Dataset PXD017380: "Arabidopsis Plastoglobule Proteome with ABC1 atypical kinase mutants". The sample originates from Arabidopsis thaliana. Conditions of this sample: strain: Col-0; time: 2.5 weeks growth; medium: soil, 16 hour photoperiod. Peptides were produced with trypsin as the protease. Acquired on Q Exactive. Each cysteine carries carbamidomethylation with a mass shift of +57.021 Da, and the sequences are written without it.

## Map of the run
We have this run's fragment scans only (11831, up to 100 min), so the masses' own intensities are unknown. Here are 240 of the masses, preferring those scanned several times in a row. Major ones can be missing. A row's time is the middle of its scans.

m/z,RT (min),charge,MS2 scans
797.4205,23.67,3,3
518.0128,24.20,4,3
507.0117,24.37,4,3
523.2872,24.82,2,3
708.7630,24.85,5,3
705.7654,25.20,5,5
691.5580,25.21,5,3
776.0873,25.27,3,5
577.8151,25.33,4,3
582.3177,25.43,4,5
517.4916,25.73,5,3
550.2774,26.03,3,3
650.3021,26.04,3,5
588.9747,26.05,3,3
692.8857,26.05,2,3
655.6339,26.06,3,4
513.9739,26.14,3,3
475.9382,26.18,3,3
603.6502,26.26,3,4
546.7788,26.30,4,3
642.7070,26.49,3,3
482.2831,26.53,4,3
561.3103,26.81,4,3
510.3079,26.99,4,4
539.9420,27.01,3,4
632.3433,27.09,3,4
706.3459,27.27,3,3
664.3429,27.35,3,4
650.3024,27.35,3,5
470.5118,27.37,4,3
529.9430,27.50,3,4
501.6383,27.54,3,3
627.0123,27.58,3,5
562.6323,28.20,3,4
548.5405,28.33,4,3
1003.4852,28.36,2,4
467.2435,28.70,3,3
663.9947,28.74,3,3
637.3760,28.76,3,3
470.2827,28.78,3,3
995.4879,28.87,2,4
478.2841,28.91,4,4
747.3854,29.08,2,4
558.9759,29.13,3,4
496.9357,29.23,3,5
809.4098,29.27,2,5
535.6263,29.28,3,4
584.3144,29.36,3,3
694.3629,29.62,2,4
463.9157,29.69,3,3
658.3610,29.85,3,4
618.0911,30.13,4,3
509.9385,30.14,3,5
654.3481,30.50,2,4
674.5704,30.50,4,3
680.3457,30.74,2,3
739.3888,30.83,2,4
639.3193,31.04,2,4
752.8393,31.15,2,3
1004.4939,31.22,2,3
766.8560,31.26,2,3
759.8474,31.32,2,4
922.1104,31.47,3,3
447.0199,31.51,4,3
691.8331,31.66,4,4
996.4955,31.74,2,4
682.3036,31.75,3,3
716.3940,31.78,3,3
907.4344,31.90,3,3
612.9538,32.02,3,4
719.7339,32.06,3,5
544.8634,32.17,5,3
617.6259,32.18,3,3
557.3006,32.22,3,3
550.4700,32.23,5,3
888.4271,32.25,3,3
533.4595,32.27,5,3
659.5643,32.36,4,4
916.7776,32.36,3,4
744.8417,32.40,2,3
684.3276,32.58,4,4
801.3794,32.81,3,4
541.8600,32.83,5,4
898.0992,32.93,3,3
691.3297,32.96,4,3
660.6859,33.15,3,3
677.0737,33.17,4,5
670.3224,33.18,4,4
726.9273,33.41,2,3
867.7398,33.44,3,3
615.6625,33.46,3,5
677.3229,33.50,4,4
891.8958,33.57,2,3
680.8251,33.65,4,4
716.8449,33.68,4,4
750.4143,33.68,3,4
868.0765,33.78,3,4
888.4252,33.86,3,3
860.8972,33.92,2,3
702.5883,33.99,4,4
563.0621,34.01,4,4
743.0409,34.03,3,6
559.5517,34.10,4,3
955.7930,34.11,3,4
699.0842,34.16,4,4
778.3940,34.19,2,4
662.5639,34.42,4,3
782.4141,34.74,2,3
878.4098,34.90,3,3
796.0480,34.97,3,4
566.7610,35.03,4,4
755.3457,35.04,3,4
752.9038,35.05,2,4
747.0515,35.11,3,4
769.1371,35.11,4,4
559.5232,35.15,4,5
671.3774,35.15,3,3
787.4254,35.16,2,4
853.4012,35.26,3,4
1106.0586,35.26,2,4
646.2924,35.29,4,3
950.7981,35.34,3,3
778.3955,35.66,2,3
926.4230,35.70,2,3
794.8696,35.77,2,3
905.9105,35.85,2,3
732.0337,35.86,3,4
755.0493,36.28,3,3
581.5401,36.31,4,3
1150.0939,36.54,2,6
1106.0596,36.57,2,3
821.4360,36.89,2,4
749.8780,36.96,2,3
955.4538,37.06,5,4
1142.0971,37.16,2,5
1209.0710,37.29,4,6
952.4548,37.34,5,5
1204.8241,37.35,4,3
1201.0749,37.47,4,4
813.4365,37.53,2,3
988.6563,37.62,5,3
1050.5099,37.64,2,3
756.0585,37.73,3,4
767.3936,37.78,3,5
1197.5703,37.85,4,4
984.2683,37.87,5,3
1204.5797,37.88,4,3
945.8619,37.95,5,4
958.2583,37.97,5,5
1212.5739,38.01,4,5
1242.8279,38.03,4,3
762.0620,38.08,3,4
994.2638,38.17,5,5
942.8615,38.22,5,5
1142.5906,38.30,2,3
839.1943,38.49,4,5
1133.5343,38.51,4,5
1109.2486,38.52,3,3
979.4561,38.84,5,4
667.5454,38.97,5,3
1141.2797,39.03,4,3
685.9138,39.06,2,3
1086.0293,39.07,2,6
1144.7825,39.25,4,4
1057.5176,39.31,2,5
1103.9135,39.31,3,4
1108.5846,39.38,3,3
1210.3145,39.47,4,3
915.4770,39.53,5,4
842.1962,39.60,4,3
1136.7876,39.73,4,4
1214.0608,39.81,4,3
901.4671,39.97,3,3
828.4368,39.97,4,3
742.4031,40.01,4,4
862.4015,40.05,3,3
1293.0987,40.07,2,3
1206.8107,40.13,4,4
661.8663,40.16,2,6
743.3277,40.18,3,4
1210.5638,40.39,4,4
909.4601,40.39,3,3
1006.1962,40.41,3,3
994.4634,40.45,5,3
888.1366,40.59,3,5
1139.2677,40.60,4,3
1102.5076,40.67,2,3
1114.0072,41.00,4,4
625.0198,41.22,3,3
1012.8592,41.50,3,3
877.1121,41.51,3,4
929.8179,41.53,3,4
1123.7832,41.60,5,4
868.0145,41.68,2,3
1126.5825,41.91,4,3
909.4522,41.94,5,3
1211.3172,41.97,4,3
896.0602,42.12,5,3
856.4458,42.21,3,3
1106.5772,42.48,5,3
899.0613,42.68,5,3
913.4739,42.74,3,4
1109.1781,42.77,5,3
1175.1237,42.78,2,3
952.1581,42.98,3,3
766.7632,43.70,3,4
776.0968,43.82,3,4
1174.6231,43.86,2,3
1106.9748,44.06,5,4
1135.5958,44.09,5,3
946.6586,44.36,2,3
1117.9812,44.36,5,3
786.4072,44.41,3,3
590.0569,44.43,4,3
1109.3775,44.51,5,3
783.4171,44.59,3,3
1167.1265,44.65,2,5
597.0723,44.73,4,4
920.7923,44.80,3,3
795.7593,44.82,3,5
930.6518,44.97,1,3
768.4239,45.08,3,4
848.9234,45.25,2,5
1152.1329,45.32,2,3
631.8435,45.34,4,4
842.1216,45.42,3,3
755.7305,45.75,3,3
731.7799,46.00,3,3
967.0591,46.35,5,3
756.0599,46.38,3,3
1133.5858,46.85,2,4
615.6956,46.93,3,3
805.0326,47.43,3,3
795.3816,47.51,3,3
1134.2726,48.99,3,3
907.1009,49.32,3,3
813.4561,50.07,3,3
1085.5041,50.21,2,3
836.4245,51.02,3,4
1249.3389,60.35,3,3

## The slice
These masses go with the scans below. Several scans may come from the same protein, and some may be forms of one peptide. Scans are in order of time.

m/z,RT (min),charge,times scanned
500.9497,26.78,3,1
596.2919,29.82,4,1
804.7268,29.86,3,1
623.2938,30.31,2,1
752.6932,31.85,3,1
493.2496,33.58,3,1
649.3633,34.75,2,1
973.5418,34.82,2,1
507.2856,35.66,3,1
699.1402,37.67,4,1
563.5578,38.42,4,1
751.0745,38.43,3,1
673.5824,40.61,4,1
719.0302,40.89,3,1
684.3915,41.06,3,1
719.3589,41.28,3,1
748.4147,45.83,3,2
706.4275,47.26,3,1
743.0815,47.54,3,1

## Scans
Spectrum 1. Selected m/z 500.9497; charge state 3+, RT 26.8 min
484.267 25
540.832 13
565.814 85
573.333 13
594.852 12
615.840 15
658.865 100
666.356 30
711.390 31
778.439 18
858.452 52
Fragment matches: y_4+ = 484.27, y_6+ = 711.39, y_7+ = 858.45, y_10++ = 565.81, y_12++ = 658.87
Proposed peptides:
#1 ALSVSGKFNLTHAR (prob. 0.90)
Protein: Oxalate--CoA ligase (AAE3, Q9SMT7)

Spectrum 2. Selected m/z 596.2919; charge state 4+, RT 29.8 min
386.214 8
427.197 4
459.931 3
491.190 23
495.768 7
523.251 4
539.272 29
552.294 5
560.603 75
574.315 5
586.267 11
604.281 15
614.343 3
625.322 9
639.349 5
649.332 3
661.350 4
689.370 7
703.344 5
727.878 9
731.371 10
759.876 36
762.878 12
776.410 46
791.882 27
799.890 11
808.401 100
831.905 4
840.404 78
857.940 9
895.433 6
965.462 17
Fragment matches: y_4+ = 386.21, y_11++ = 625.32, y_14++ = 791.88, y_15++ = 840.40, y_15+++ = 560.60, b_5+ = 491.19, b_6+ = 604.28, b_7+ = 703.34, y_15-NH3++ = 831.91, b_5-CH4SO+ = 427.20, b_6-H2O+ = 586.27, b_7-CH4SO+ = 639.35
Proposed peptides:
#1 M[Oxidation]GTNALVPGFEMGIRDM[Dioxidation]KPGGR (prob. 0.20)
#2 M[Oxidation]GTNALVPGFEM[Dioxidation]GIRDMKPGGR (prob. 0.15)
Protein: Peptidyl-prolyl cis-trans isomerase FKBP20-2, chloroplastic (FKBP20-2, Q0WRJ7), if the peptide is right

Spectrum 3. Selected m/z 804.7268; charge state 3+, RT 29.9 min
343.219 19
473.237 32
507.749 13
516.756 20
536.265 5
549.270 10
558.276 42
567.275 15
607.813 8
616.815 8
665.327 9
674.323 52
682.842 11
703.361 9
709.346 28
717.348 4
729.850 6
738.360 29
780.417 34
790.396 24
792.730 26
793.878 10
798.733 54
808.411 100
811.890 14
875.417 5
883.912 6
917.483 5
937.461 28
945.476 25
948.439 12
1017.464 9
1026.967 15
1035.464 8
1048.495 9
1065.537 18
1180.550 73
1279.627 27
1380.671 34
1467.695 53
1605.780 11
Fragment matches: y_7+ = 703.36, y_8+ = 790.40, y_9+ = 937.46, y_10+ = 1065.54, y_11+ = 1180.55, y_12+ = 1279.63, y_13+ = 1380.67, y_14+ = 1467.70, b_6+ = 709.35, b_7+ = 808.41, b_8+ = 945.48, b_8++ = 473.24, b_9++ = 516.76, b_10++ = 567.28, b_11++ = 616.82, b_12++ = 674.32, b_13++ = 738.36, b_14++ = 811.89, b_16++ = 883.91, b_17++ = 948.44, b_19++ = 1035.46, y_10-NH3+ = 1048.50, y_15-H2O++ = 793.88, b_9-H2O++ = 507.75, b_10-H2O++ = 558.28, b_11-H2O++ = 607.81, b_12-H2O++ = 665.33, b_13-NH3++ = 729.85, b_16-NH3++ = 875.42, b_19-NH3++ = 1026.97, a_7+ = 780.42, precursor-H2O+++ = 798.73
Proposed peptides:
#1 RANGYFVHSTVDQFSGESSPVK (prob. 0.99)
Protein: Peptidyl-prolyl cis-trans isomerase FKBP16-1, chloroplastic (FKBP16-1, Q944B0)

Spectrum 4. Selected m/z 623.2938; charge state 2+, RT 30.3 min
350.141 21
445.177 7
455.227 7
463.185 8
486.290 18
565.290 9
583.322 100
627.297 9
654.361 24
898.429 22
Fragment matches: y_6+ = 583.32, y_7+ = 654.36, y_9+ = 898.43, b_4+ = 463.19, b_4-H2O+ = 445.18
Proposed peptides:
#1 [Acetyl]-ASFDEAPPGNAK (prob. 0.90)
Protein: Cytochrome c-1 (CYTC-1, O23138)

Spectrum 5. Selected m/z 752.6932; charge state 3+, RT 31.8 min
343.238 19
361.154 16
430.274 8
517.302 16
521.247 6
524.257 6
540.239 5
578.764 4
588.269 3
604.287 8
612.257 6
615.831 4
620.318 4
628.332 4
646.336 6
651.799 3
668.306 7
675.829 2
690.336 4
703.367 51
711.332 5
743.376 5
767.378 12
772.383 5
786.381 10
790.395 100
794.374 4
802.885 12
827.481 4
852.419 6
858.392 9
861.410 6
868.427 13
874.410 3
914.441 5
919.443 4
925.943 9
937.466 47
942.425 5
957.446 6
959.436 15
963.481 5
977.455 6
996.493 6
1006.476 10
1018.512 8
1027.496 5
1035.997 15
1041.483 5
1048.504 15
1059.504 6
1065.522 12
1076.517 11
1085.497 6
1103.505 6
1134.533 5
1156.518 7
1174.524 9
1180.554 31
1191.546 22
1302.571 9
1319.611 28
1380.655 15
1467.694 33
Against scan 3, this peptide measures about 156.10 Da lighter. Shared peaks include scan 3's y_7+, y_8+, y_9+, y_10+, y_11+, y_13+ and y_14+.
Fragment matches: y_3+ = 343.24, y_4+ = 430.27, y_5+ = 517.30, y_6+ = 646.34, y_7+ = 703.37, y_8+ = 790.40, y_9+ = 937.47, y_10+ = 1065.52, y_11+ = 1180.55, y_13+ = 1380.66, y_14+ = 1467.69, y_15++ = 802.89, y_16++ = 852.42, y_17++ = 925.94, y_19++ = 1036.00, b_9+ = 977.46, b_10+ = 1076.52, b_11+ = 1191.55, b_12+ = 1319.61, y_6-H2O+ = 628.33, y_8-H2O+ = 772.38, y_9-H2O+ = 919.44, y_10-NH3+ = 1048.50, y_10-H2O++ = 524.26, y_15-NH3++ = 794.37, y_19-NH3++ = 1027.50, b_8-H2O+ = 858.39, b_9-H2O+ = 959.44, b_10-NH3+ = 1059.50, b_11-NH3+ = 1174.52, b_12-NH3+ = 1302.57, b_12-NH3++ = 651.80
Proposed peptides:
#1 ANGYFVHSTVDQFSGESSPVK (prob. 0.99)
Protein: Peptidyl-prolyl cis-trans isomerase FKBP16-1, chloroplastic (FKBP16-1, Q944B0)

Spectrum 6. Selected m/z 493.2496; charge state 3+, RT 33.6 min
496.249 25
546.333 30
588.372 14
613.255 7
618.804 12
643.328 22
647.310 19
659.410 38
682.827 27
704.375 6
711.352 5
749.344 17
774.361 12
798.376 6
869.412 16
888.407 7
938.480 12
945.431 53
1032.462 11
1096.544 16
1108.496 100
Fragment matches: y_3+ = 496.25, y_4+ = 643.33, y_5+ = 774.36, y_6+ = 888.41, y_7+ = 945.43, y_8+ = 1108.50, y_9++ = 618.80, y_10++ = 647.31, y_11++ = 682.83, b_7+ = 704.38
Proposed peptides:
#1 LAGKYGNMFYWK (prob. 0.99)
Protein: Thylakoid lumenal 15.0 kDa protein 2, chloroplastic (At5g52970, Q9LVV5)

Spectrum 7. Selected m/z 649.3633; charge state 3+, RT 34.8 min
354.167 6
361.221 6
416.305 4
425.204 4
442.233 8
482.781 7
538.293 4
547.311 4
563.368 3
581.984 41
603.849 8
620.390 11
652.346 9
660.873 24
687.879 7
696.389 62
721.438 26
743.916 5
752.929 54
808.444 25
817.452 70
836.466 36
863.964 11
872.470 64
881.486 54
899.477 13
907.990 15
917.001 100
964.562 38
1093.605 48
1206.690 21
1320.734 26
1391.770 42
Fragment matches: y_3+ = 416.31, y_4+ = 563.37, y_5+ = 620.39, y_6+ = 721.44, y_6++ = 361.22, y_7+ = 836.47, y_8+ = 964.56, y_8++ = 482.78, y_9+ = 1093.61, y_9++ = 547.31, y_10+ = 1206.69, y_10++ = 603.85, y_11+ = 1320.73, y_11++ = 660.87, y_12+ = 1391.77, y_12++ = 696.39, y_13++ = 752.93, y_14++ = 817.45, y_15++ = 881.49, y_16++ = 917.00, b_4+ = 442.23, y_12-NH3++ = 687.88, y_14-H2O++ = 808.44, y_15-H2O++ = 872.47, y_16-H2O++ = 907.99, b_4-NH3+ = 425.20, b_5-NH3+ = 538.29
Proposed peptides:
#1 IAQEIANLEKDTGFKLR (prob. 0.99)
Protein: Thylakoid lumenal 15.0 kDa protein 2, chloroplastic (At5g52970, Q9LVV5)

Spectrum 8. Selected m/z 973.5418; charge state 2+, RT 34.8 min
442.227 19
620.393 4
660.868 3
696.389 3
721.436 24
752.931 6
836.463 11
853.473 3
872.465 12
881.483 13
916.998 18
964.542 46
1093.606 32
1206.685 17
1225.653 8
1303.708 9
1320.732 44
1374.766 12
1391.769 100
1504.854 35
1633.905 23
The same neutral mass as scan 7, at another charge and at about the same time. The peaks in common include that scan's y_10+, y_11+, y_11++, y_12+, y_12++, y_13++, y_15++ and y_16++.
Fragment matches: y_5+ = 620.39, y_6+ = 721.44, y_7+ = 836.46, y_9+ = 1093.61, y_10+ = 1206.69, y_11+ = 1320.73, y_11++ = 660.87, y_12+ = 1391.77, y_12++ = 696.39, y_13+ = 1504.85, y_13++ = 752.93, y_14+ = 1633.91, y_15++ = 881.48, y_16++ = 917.00, b_4+ = 442.23, b_8+ = 853.47, b_11+ = 1225.65, y_11-NH3+ = 1303.71, y_15-H2O++ = 872.47
Proposed peptides:
#1 IAQEIANLEKDTGFKLR (prob. 0.99)
Protein: Thylakoid lumenal 15.0 kDa protein 2, chloroplastic (At5g52970, Q9LVV5)

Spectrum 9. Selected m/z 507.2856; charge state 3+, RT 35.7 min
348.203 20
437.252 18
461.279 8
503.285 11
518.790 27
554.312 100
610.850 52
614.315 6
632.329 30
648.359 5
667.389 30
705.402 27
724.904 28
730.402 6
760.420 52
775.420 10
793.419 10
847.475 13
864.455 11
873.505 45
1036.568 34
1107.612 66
Fragment matches: y_5+ = 503.29, y_6+ = 632.33, y_8+ = 873.51, y_8++ = 437.25, y_9+ = 1036.57, y_9++ = 518.79, y_10+ = 1107.61, y_10++ = 554.31, y_11++ = 610.85, y_12++ = 667.39, y_13++ = 724.90, b_7+ = 760.42, y_6-H2O+ = 614.32, internal LIAY = 461.28
Proposed peptides:
#1 ADLIAYLKESTAPK (prob. 0.99)
Protein: Cytochrome c-1 (CYTC-1, O23138)

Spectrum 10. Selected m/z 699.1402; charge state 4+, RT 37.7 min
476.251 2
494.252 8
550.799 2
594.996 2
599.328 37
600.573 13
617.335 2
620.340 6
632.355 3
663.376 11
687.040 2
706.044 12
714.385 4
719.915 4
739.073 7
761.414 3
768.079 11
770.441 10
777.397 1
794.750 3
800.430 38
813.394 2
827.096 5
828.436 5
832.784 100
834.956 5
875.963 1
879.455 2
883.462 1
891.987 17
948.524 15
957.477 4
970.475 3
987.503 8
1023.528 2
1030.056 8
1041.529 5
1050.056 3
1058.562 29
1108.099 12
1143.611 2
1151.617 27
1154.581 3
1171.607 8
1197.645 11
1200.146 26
Fragment matches: y_5+ = 632.36, y_6+ = 761.41, y_8+ = 987.50, y_8++ = 494.25, y_9++ = 550.80, y_10+ = 1197.65, y_10++ = 599.33, y_11++ = 663.38, y_12++ = 719.92, y_13++ = 770.44, y_14++ = 834.96, y_15++ = 891.99, y_15+++ = 595.00, y_16++ = 948.52, y_17++ = 1030.06, y_17+++ = 687.04, y_18++ = 1058.56, y_18+++ = 706.04, y_19++ = 1108.10, y_19+++ = 739.07, y_20++ = 1151.62, y_20+++ = 768.08, y_21++ = 1200.15, y_21+++ = 800.43, y_22+++ = 832.78, y_8-NH3+ = 970.48, y_15-NH3++ = 883.46, y_18-NH3++ = 1050.06, internal PSVGYI = 617.34
Proposed peptides:
#1 ALIPPSVGYINETLKPIPEEFGPRR (prob. 0.99)
Protein: Peptidyl-prolyl cis-trans isomerase FKBP16-1, chloroplastic (FKBP16-1, Q944B0)

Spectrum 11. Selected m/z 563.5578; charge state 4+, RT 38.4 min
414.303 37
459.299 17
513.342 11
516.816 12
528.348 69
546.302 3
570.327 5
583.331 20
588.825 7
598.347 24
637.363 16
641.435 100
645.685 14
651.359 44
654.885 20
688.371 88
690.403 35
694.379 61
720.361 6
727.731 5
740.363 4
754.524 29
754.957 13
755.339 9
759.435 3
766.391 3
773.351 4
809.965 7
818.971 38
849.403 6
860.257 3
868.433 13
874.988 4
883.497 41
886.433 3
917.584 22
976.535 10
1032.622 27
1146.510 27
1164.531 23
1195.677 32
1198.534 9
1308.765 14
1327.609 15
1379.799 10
Fragment matches: y_3+ = 414.30, y_4+ = 528.35, y_5+ = 641.44, y_6+ = 754.52, y_7+ = 917.58, y_7++ = 459.30, y_8+ = 1032.62, y_8++ = 516.82, y_9+ = 1195.68, y_9++ = 598.35, y_10+ = 1308.77, y_10++ = 654.89, y_11+ = 1379.80, y_11++ = 690.40, y_13++ = 818.97, y_14++ = 883.50, y_15++ = 976.54, y_15+++ = 651.36, y_16+++ = 694.38, y_13-H2O++ = 809.97, y_14-NH3++ = 874.99
Proposed peptides:
#1 AVEWEEKALYDYLLNPK[Trimethyl]K (prob. 0.80)
#2 AVEWEEKALYDYLLNPKK[Trimethyl] (prob. 0.05)
Protein: Cytochrome c-1 (CYTC-1, O23138)

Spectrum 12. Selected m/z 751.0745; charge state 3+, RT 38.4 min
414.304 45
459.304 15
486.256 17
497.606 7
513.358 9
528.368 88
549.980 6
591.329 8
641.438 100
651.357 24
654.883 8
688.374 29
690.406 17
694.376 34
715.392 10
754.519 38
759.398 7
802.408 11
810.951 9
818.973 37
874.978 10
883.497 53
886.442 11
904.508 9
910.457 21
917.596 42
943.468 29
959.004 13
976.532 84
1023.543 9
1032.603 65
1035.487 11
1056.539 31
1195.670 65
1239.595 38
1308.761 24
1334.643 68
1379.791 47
Fragment matches: y_3+ = 414.30, y_5+ = 641.44, y_6+ = 754.52, y_7+ = 917.60, y_8+ = 1032.60, y_9+ = 1195.67, y_10+ = 1308.76, y_10++ = 654.88, y_11+ = 1379.79, y_11++ = 690.41, y_13++ = 818.97, y_14++ = 883.50, y_15++ = 976.53, y_15+++ = 651.36, y_16+++ = 694.38, b_8+ = 943.47, b_9+ = 1056.54, b_11+ = 1334.64, y_14-NH3++ = 874.98, b_15-H2O++ = 910.46
Proposed peptides:
#1 AVEWEEKALYDYLLNPK[Trimethyl]K (prob. 0.80)
#2 AVEWEEKALYDYLLNPKK[Trimethyl] (prob. 0.05)
Protein: Cytochrome c-1 (CYTC-1, O23138)

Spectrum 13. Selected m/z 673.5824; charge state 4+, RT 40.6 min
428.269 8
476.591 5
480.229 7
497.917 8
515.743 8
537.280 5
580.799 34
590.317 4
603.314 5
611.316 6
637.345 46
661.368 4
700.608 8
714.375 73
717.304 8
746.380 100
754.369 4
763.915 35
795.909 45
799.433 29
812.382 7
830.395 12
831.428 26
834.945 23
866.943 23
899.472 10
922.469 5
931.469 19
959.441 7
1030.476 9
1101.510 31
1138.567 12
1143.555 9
Fragment matches: y_4+ = 428.27, y_9++ = 537.28, y_10++ = 580.80, y_11++ = 637.35, y_13++ = 746.38, y_13+++ = 497.92, y_14++ = 795.91, y_15++ = 831.43, y_16++ = 866.94, y_17++ = 931.47, b_7+ = 717.30, b_8+ = 830.40, b_9+ = 959.44, b_9++ = 480.23, b_10+ = 1030.48, b_10++ = 515.74, b_11+ = 1101.51, y_10-NH3+ = 1143.56, y_13-CH4SO++ = 714.38, y_14-CH4SO++ = 763.92, y_15-CH4SO++ = 799.43, y_16-CH4SO++ = 834.95, y_17-CH4SO++ = 899.47, y_17-H2O++ = 922.47, b_8-H2O+ = 812.38
Proposed peptides:
#1 EKGEDASIEAAVM[Oxidation]AISSCLREPVGR (prob. 0.90)
Protein: Thylakoid lumenal 15.0 kDa protein 2, chloroplastic (At5g52970, Q9LVV5)

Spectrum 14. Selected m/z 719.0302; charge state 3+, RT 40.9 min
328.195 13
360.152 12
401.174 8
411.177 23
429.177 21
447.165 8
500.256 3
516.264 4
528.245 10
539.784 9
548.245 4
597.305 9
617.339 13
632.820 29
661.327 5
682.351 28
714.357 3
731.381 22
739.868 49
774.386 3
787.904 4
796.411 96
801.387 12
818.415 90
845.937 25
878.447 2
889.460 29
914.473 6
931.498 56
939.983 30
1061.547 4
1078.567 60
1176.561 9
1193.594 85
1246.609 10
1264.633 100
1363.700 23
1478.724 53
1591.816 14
Fragment matches: y_5+ = 617.34, y_6+ = 731.38, y_7+ = 818.42, y_8+ = 931.50, y_9+ = 1078.57, y_9++ = 539.78, y_10+ = 1193.59, y_10++ = 597.31, y_11+ = 1264.63, y_11++ = 632.82, y_12+ = 1363.70, y_12++ = 682.35, y_13+ = 1478.72, y_13++ = 739.87, y_14+ = 1591.82, y_14++ = 796.41, y_15++ = 845.94, y_16++ = 889.46, y_17++ = 939.98, y_6-NH3+ = 714.36, y_7-NH3+ = 801.39, y_8-NH3+ = 914.47, y_9-NH3+ = 1061.55, y_10-NH3+ = 1176.56, y_14-NH3++ = 787.90, internal NGQE = 429.18
Proposed peptides:
#1 EFTSVIDVADFLSNGQEKR (prob. 0.99)
Protein: Thylakoid lumenal 15.0 kDa protein 2, chloroplastic (At5g52970, Q9LVV5)

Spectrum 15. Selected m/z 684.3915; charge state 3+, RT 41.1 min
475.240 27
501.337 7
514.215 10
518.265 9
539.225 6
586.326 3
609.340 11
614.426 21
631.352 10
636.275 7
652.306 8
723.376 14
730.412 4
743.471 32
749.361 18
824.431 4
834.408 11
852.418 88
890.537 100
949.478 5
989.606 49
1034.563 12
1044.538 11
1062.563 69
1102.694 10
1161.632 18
Fragment matches: y_4+ = 501.34, y_5+ = 614.43, y_6+ = 743.47, y_7+ = 890.54, y_8+ = 989.61, y_9+ = 1102.69, b_6+ = 609.34, b_7+ = 723.38, b_8+ = 852.42, b_9+ = 949.48, b_9++ = 475.24, b_10+ = 1062.56, b_11+ = 1161.63, b_8-H2O+ = 834.41, b_10-H2O+ = 1044.54, a_8+ = 824.43, a_10+ = 1034.56, internal FEIQ = 518.27, internal PLVFE = 586.33
Proposed peptides:
#1 SLLSHANEPLVFEIQLLK (prob. 0.99)
Protein: Peptidyl-prolyl cis-trans isomerase FKBP16-1, chloroplastic (FKBP16-1, Q944B0)

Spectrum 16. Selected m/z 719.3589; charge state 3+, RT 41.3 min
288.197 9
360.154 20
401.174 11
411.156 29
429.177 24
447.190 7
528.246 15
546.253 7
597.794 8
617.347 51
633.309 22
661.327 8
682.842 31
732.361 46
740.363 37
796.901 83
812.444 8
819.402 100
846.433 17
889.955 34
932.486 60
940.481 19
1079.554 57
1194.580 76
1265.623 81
Relative to scan 14, this peptide measures about 0.99 Da heavier. Recurring here: scan 14's y_5+. Shifted by that mass: that scan's y_6+ to 732.36, y_7+ to 819.40, y_8+ to 932.49, y_9+ to 1079.55, y_10+ to 1194.58.
Fragment matches: y_5+ = 617.35, y_6+ = 732.36, y_7+ = 819.40, y_8+ = 932.49, y_9+ = 1079.55, y_10+ = 1194.58, y_10++ = 597.79, y_11+ = 1265.62, y_11++ = 633.31, y_12++ = 682.84, y_13++ = 740.36, y_14++ = 796.90, y_15++ = 846.43, y_16++ = 889.96, y_17++ = 940.48, b_3-H2O+ = 360.15, b_4-H2O+ = 447.19, b_5-H2O+ = 546.25
Proposed peptides:
#1 EFTSVIDVADFLSN[Deamidated]GQEKR (prob. 0.98)
Protein: Thylakoid lumenal 15.0 kDa protein 2, chloroplastic (At5g52970, Q9LVV5)

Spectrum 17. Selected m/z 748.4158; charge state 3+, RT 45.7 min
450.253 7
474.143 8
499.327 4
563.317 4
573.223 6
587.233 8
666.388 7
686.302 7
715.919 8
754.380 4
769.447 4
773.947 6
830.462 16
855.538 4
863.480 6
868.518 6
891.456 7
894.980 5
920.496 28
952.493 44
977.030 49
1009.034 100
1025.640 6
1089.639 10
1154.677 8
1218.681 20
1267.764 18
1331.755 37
Fragment matches: y_10+ = 1089.64, y_11+ = 1218.68, y_12+ = 1331.76, y_12++ = 666.39, y_13++ = 715.92, y_15++ = 830.46, y_16++ = 894.98, y_17++ = 952.49, y_18++ = 1009.03, y_5-CH4SO+ = 499.33, y_8-CH4SO+ = 855.54, y_10-CH4SO+ = 1025.64, y_11-CH4SO+ = 1154.68, y_12-CH4SO+ = 1267.76, y_17-CH4SO++ = 920.50, y_18-CH4SO++ = 977.03
Proposed peptides:
#1 LILDENDVIEGLKEVLVGM[Oxidation]K (prob. 0.90)
Protein: Peptidyl-prolyl cis-trans isomerase FKBP16-1, chloroplastic (FKBP16-1, Q944B0)

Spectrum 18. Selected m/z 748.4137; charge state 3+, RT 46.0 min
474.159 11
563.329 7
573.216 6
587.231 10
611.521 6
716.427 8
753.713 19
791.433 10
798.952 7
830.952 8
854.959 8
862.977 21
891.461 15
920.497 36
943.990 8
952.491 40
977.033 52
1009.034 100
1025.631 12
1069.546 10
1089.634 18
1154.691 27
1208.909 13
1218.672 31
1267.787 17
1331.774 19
Same precursor as scan 17 and at about the same time. The peaks in common include that scan's y_10+, y_11+, y_12+, y_17++ and y_18++.
Fragment matches: y_5+ = 563.33, y_7+ = 791.43, y_10+ = 1089.63, y_11+ = 1218.67, y_12+ = 1331.77, y_17++ = 952.49, y_18++ = 1009.03, y_17-CH4SO++ = 920.50, y_17-NH3++ = 943.99, y_18-CH4SO++ = 977.03
Proposed peptides:
#1 LILDENDVIEGLKEVLVGM[Oxidation]K (prob. 0.90)
Protein: Peptidyl-prolyl cis-trans isomerase FKBP16-1, chloroplastic (FKBP16-1, Q944B0)

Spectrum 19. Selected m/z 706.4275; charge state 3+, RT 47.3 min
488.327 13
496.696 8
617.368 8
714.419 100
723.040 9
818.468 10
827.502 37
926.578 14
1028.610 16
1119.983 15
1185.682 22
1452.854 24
Fragment matches: y_4+ = 488.33, y_5+ = 617.37, y_6+ = 714.42, y_7+ = 827.50, y_8+ = 926.58, y_11+ = 1185.68, y_14+ = 1452.85
Proposed peptides:
#1 ELLPVLPGISATVLPEILSR (prob. 0.90)
Protein: Protein kinase domain-containing protein (At3g24190, A0A384KHA5)

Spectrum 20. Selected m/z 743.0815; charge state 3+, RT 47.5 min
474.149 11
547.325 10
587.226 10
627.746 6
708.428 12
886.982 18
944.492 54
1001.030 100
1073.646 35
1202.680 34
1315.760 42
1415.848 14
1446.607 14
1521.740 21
Compared with scan 18, the neutral mass is about 16.00 Da lighter. Moved by the same mass, divided by the ion's charge: that scan's y_5+ to 547.33, y_10+ to 1073.65, y_11+ to 1202.68, y_12+ to 1315.76, y_17++ to 944.49.
Fragment matches: y_5+ = 547.33, y_10+ = 1073.65, y_11+ = 1202.68, y_12+ = 1315.76, y_16++ = 886.98, y_17++ = 944.49, y_18++ = 1001.03, internal DEND = 474.15
Proposed peptides:
#1 LILDENDVIEGLKEVLVGMK (prob. 0.90)
Protein: Peptidyl-prolyl cis-trans isomerase FKBP16-1, chloroplastic (FKBP16-1, Q944B0)

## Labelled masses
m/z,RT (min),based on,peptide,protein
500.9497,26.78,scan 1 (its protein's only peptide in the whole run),ALSVSGKFNLTHAR,AAE3 (rests on one peptide)
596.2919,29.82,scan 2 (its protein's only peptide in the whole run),M[Oxidation]GTNALVPGFEMGIRDM[Dioxidation]KPGGR (only a guess),"FKBP20-2, if the peptide is right (rests on one peptide)"
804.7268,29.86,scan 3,RANGYFVHSTVDQFSGESSPVK,FKBP16-1
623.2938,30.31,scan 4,[Acetyl]-ASFDEAPPGNAK,CYTC-1
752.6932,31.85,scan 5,ANGYFVHSTVDQFSGESSPVK,FKBP16-1
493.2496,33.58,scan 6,LAGKYGNMFYWK,At5g52970
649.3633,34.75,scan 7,IAQEIANLEKDTGFKLR,At5g52970
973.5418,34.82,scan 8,IAQEIANLEKDTGFKLR,At5g52970
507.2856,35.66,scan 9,ADLIAYLKESTAPK,CYTC-1
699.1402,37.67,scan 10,ALIPPSVGYINETLKPIPEEFGPRR,FKBP16-1
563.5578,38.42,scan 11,AVEWEEKALYDYLLNPK[Trimethyl]K (site uncertain),CYTC-1
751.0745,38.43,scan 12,AVEWEEKALYDYLLNPK[Trimethyl]K (site uncertain),CYTC-1
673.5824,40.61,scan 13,EKGEDASIEAAVM[Oxidation]AISSCLREPVGR,At5g52970
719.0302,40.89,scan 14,EFTSVIDVADFLSNGQEKR,At5g52970
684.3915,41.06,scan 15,SLLSHANEPLVFEIQLLK,FKBP16-1
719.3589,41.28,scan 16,EFTSVIDVADFLSN[Deamidated]GQEKR,At5g52970
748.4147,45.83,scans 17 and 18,LILDENDVIEGLKEVLVGM[Oxidation]K,FKBP16-1
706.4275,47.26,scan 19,ELLPVLPGISATVLPEILSR,Protein kinase domain-containing protein (A0A384KHA5)
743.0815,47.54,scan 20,LILDENDVIEGLKEVLVGMK,FKBP16-1

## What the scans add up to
- Scans 3, 5, 10, 15, 17, 18 and 20: 5 peptides of Peptidyl-prolyl cis-trans isomerase FKBP16-1, chloroplastic (FKBP16-1, Q944B0). These scans cover residues 115-156 and 163-205 of its 207 residues.
- Scans 4, 9, 11 and 12: 3 peptides of Cytochrome c-1 (CYTC-1, O23138). These scans cover residues 2-13, 65-82 and 101-114 of its 114 residues.
- Scans 6, 7, 8, 13, 14 and 16: 4 peptides of Thylakoid lumenal 15.0 kDa protein 2, chloroplastic (At5g52970, Q9LVV5). These scans cover residues 88-123 and 180-216 of its 223 residues.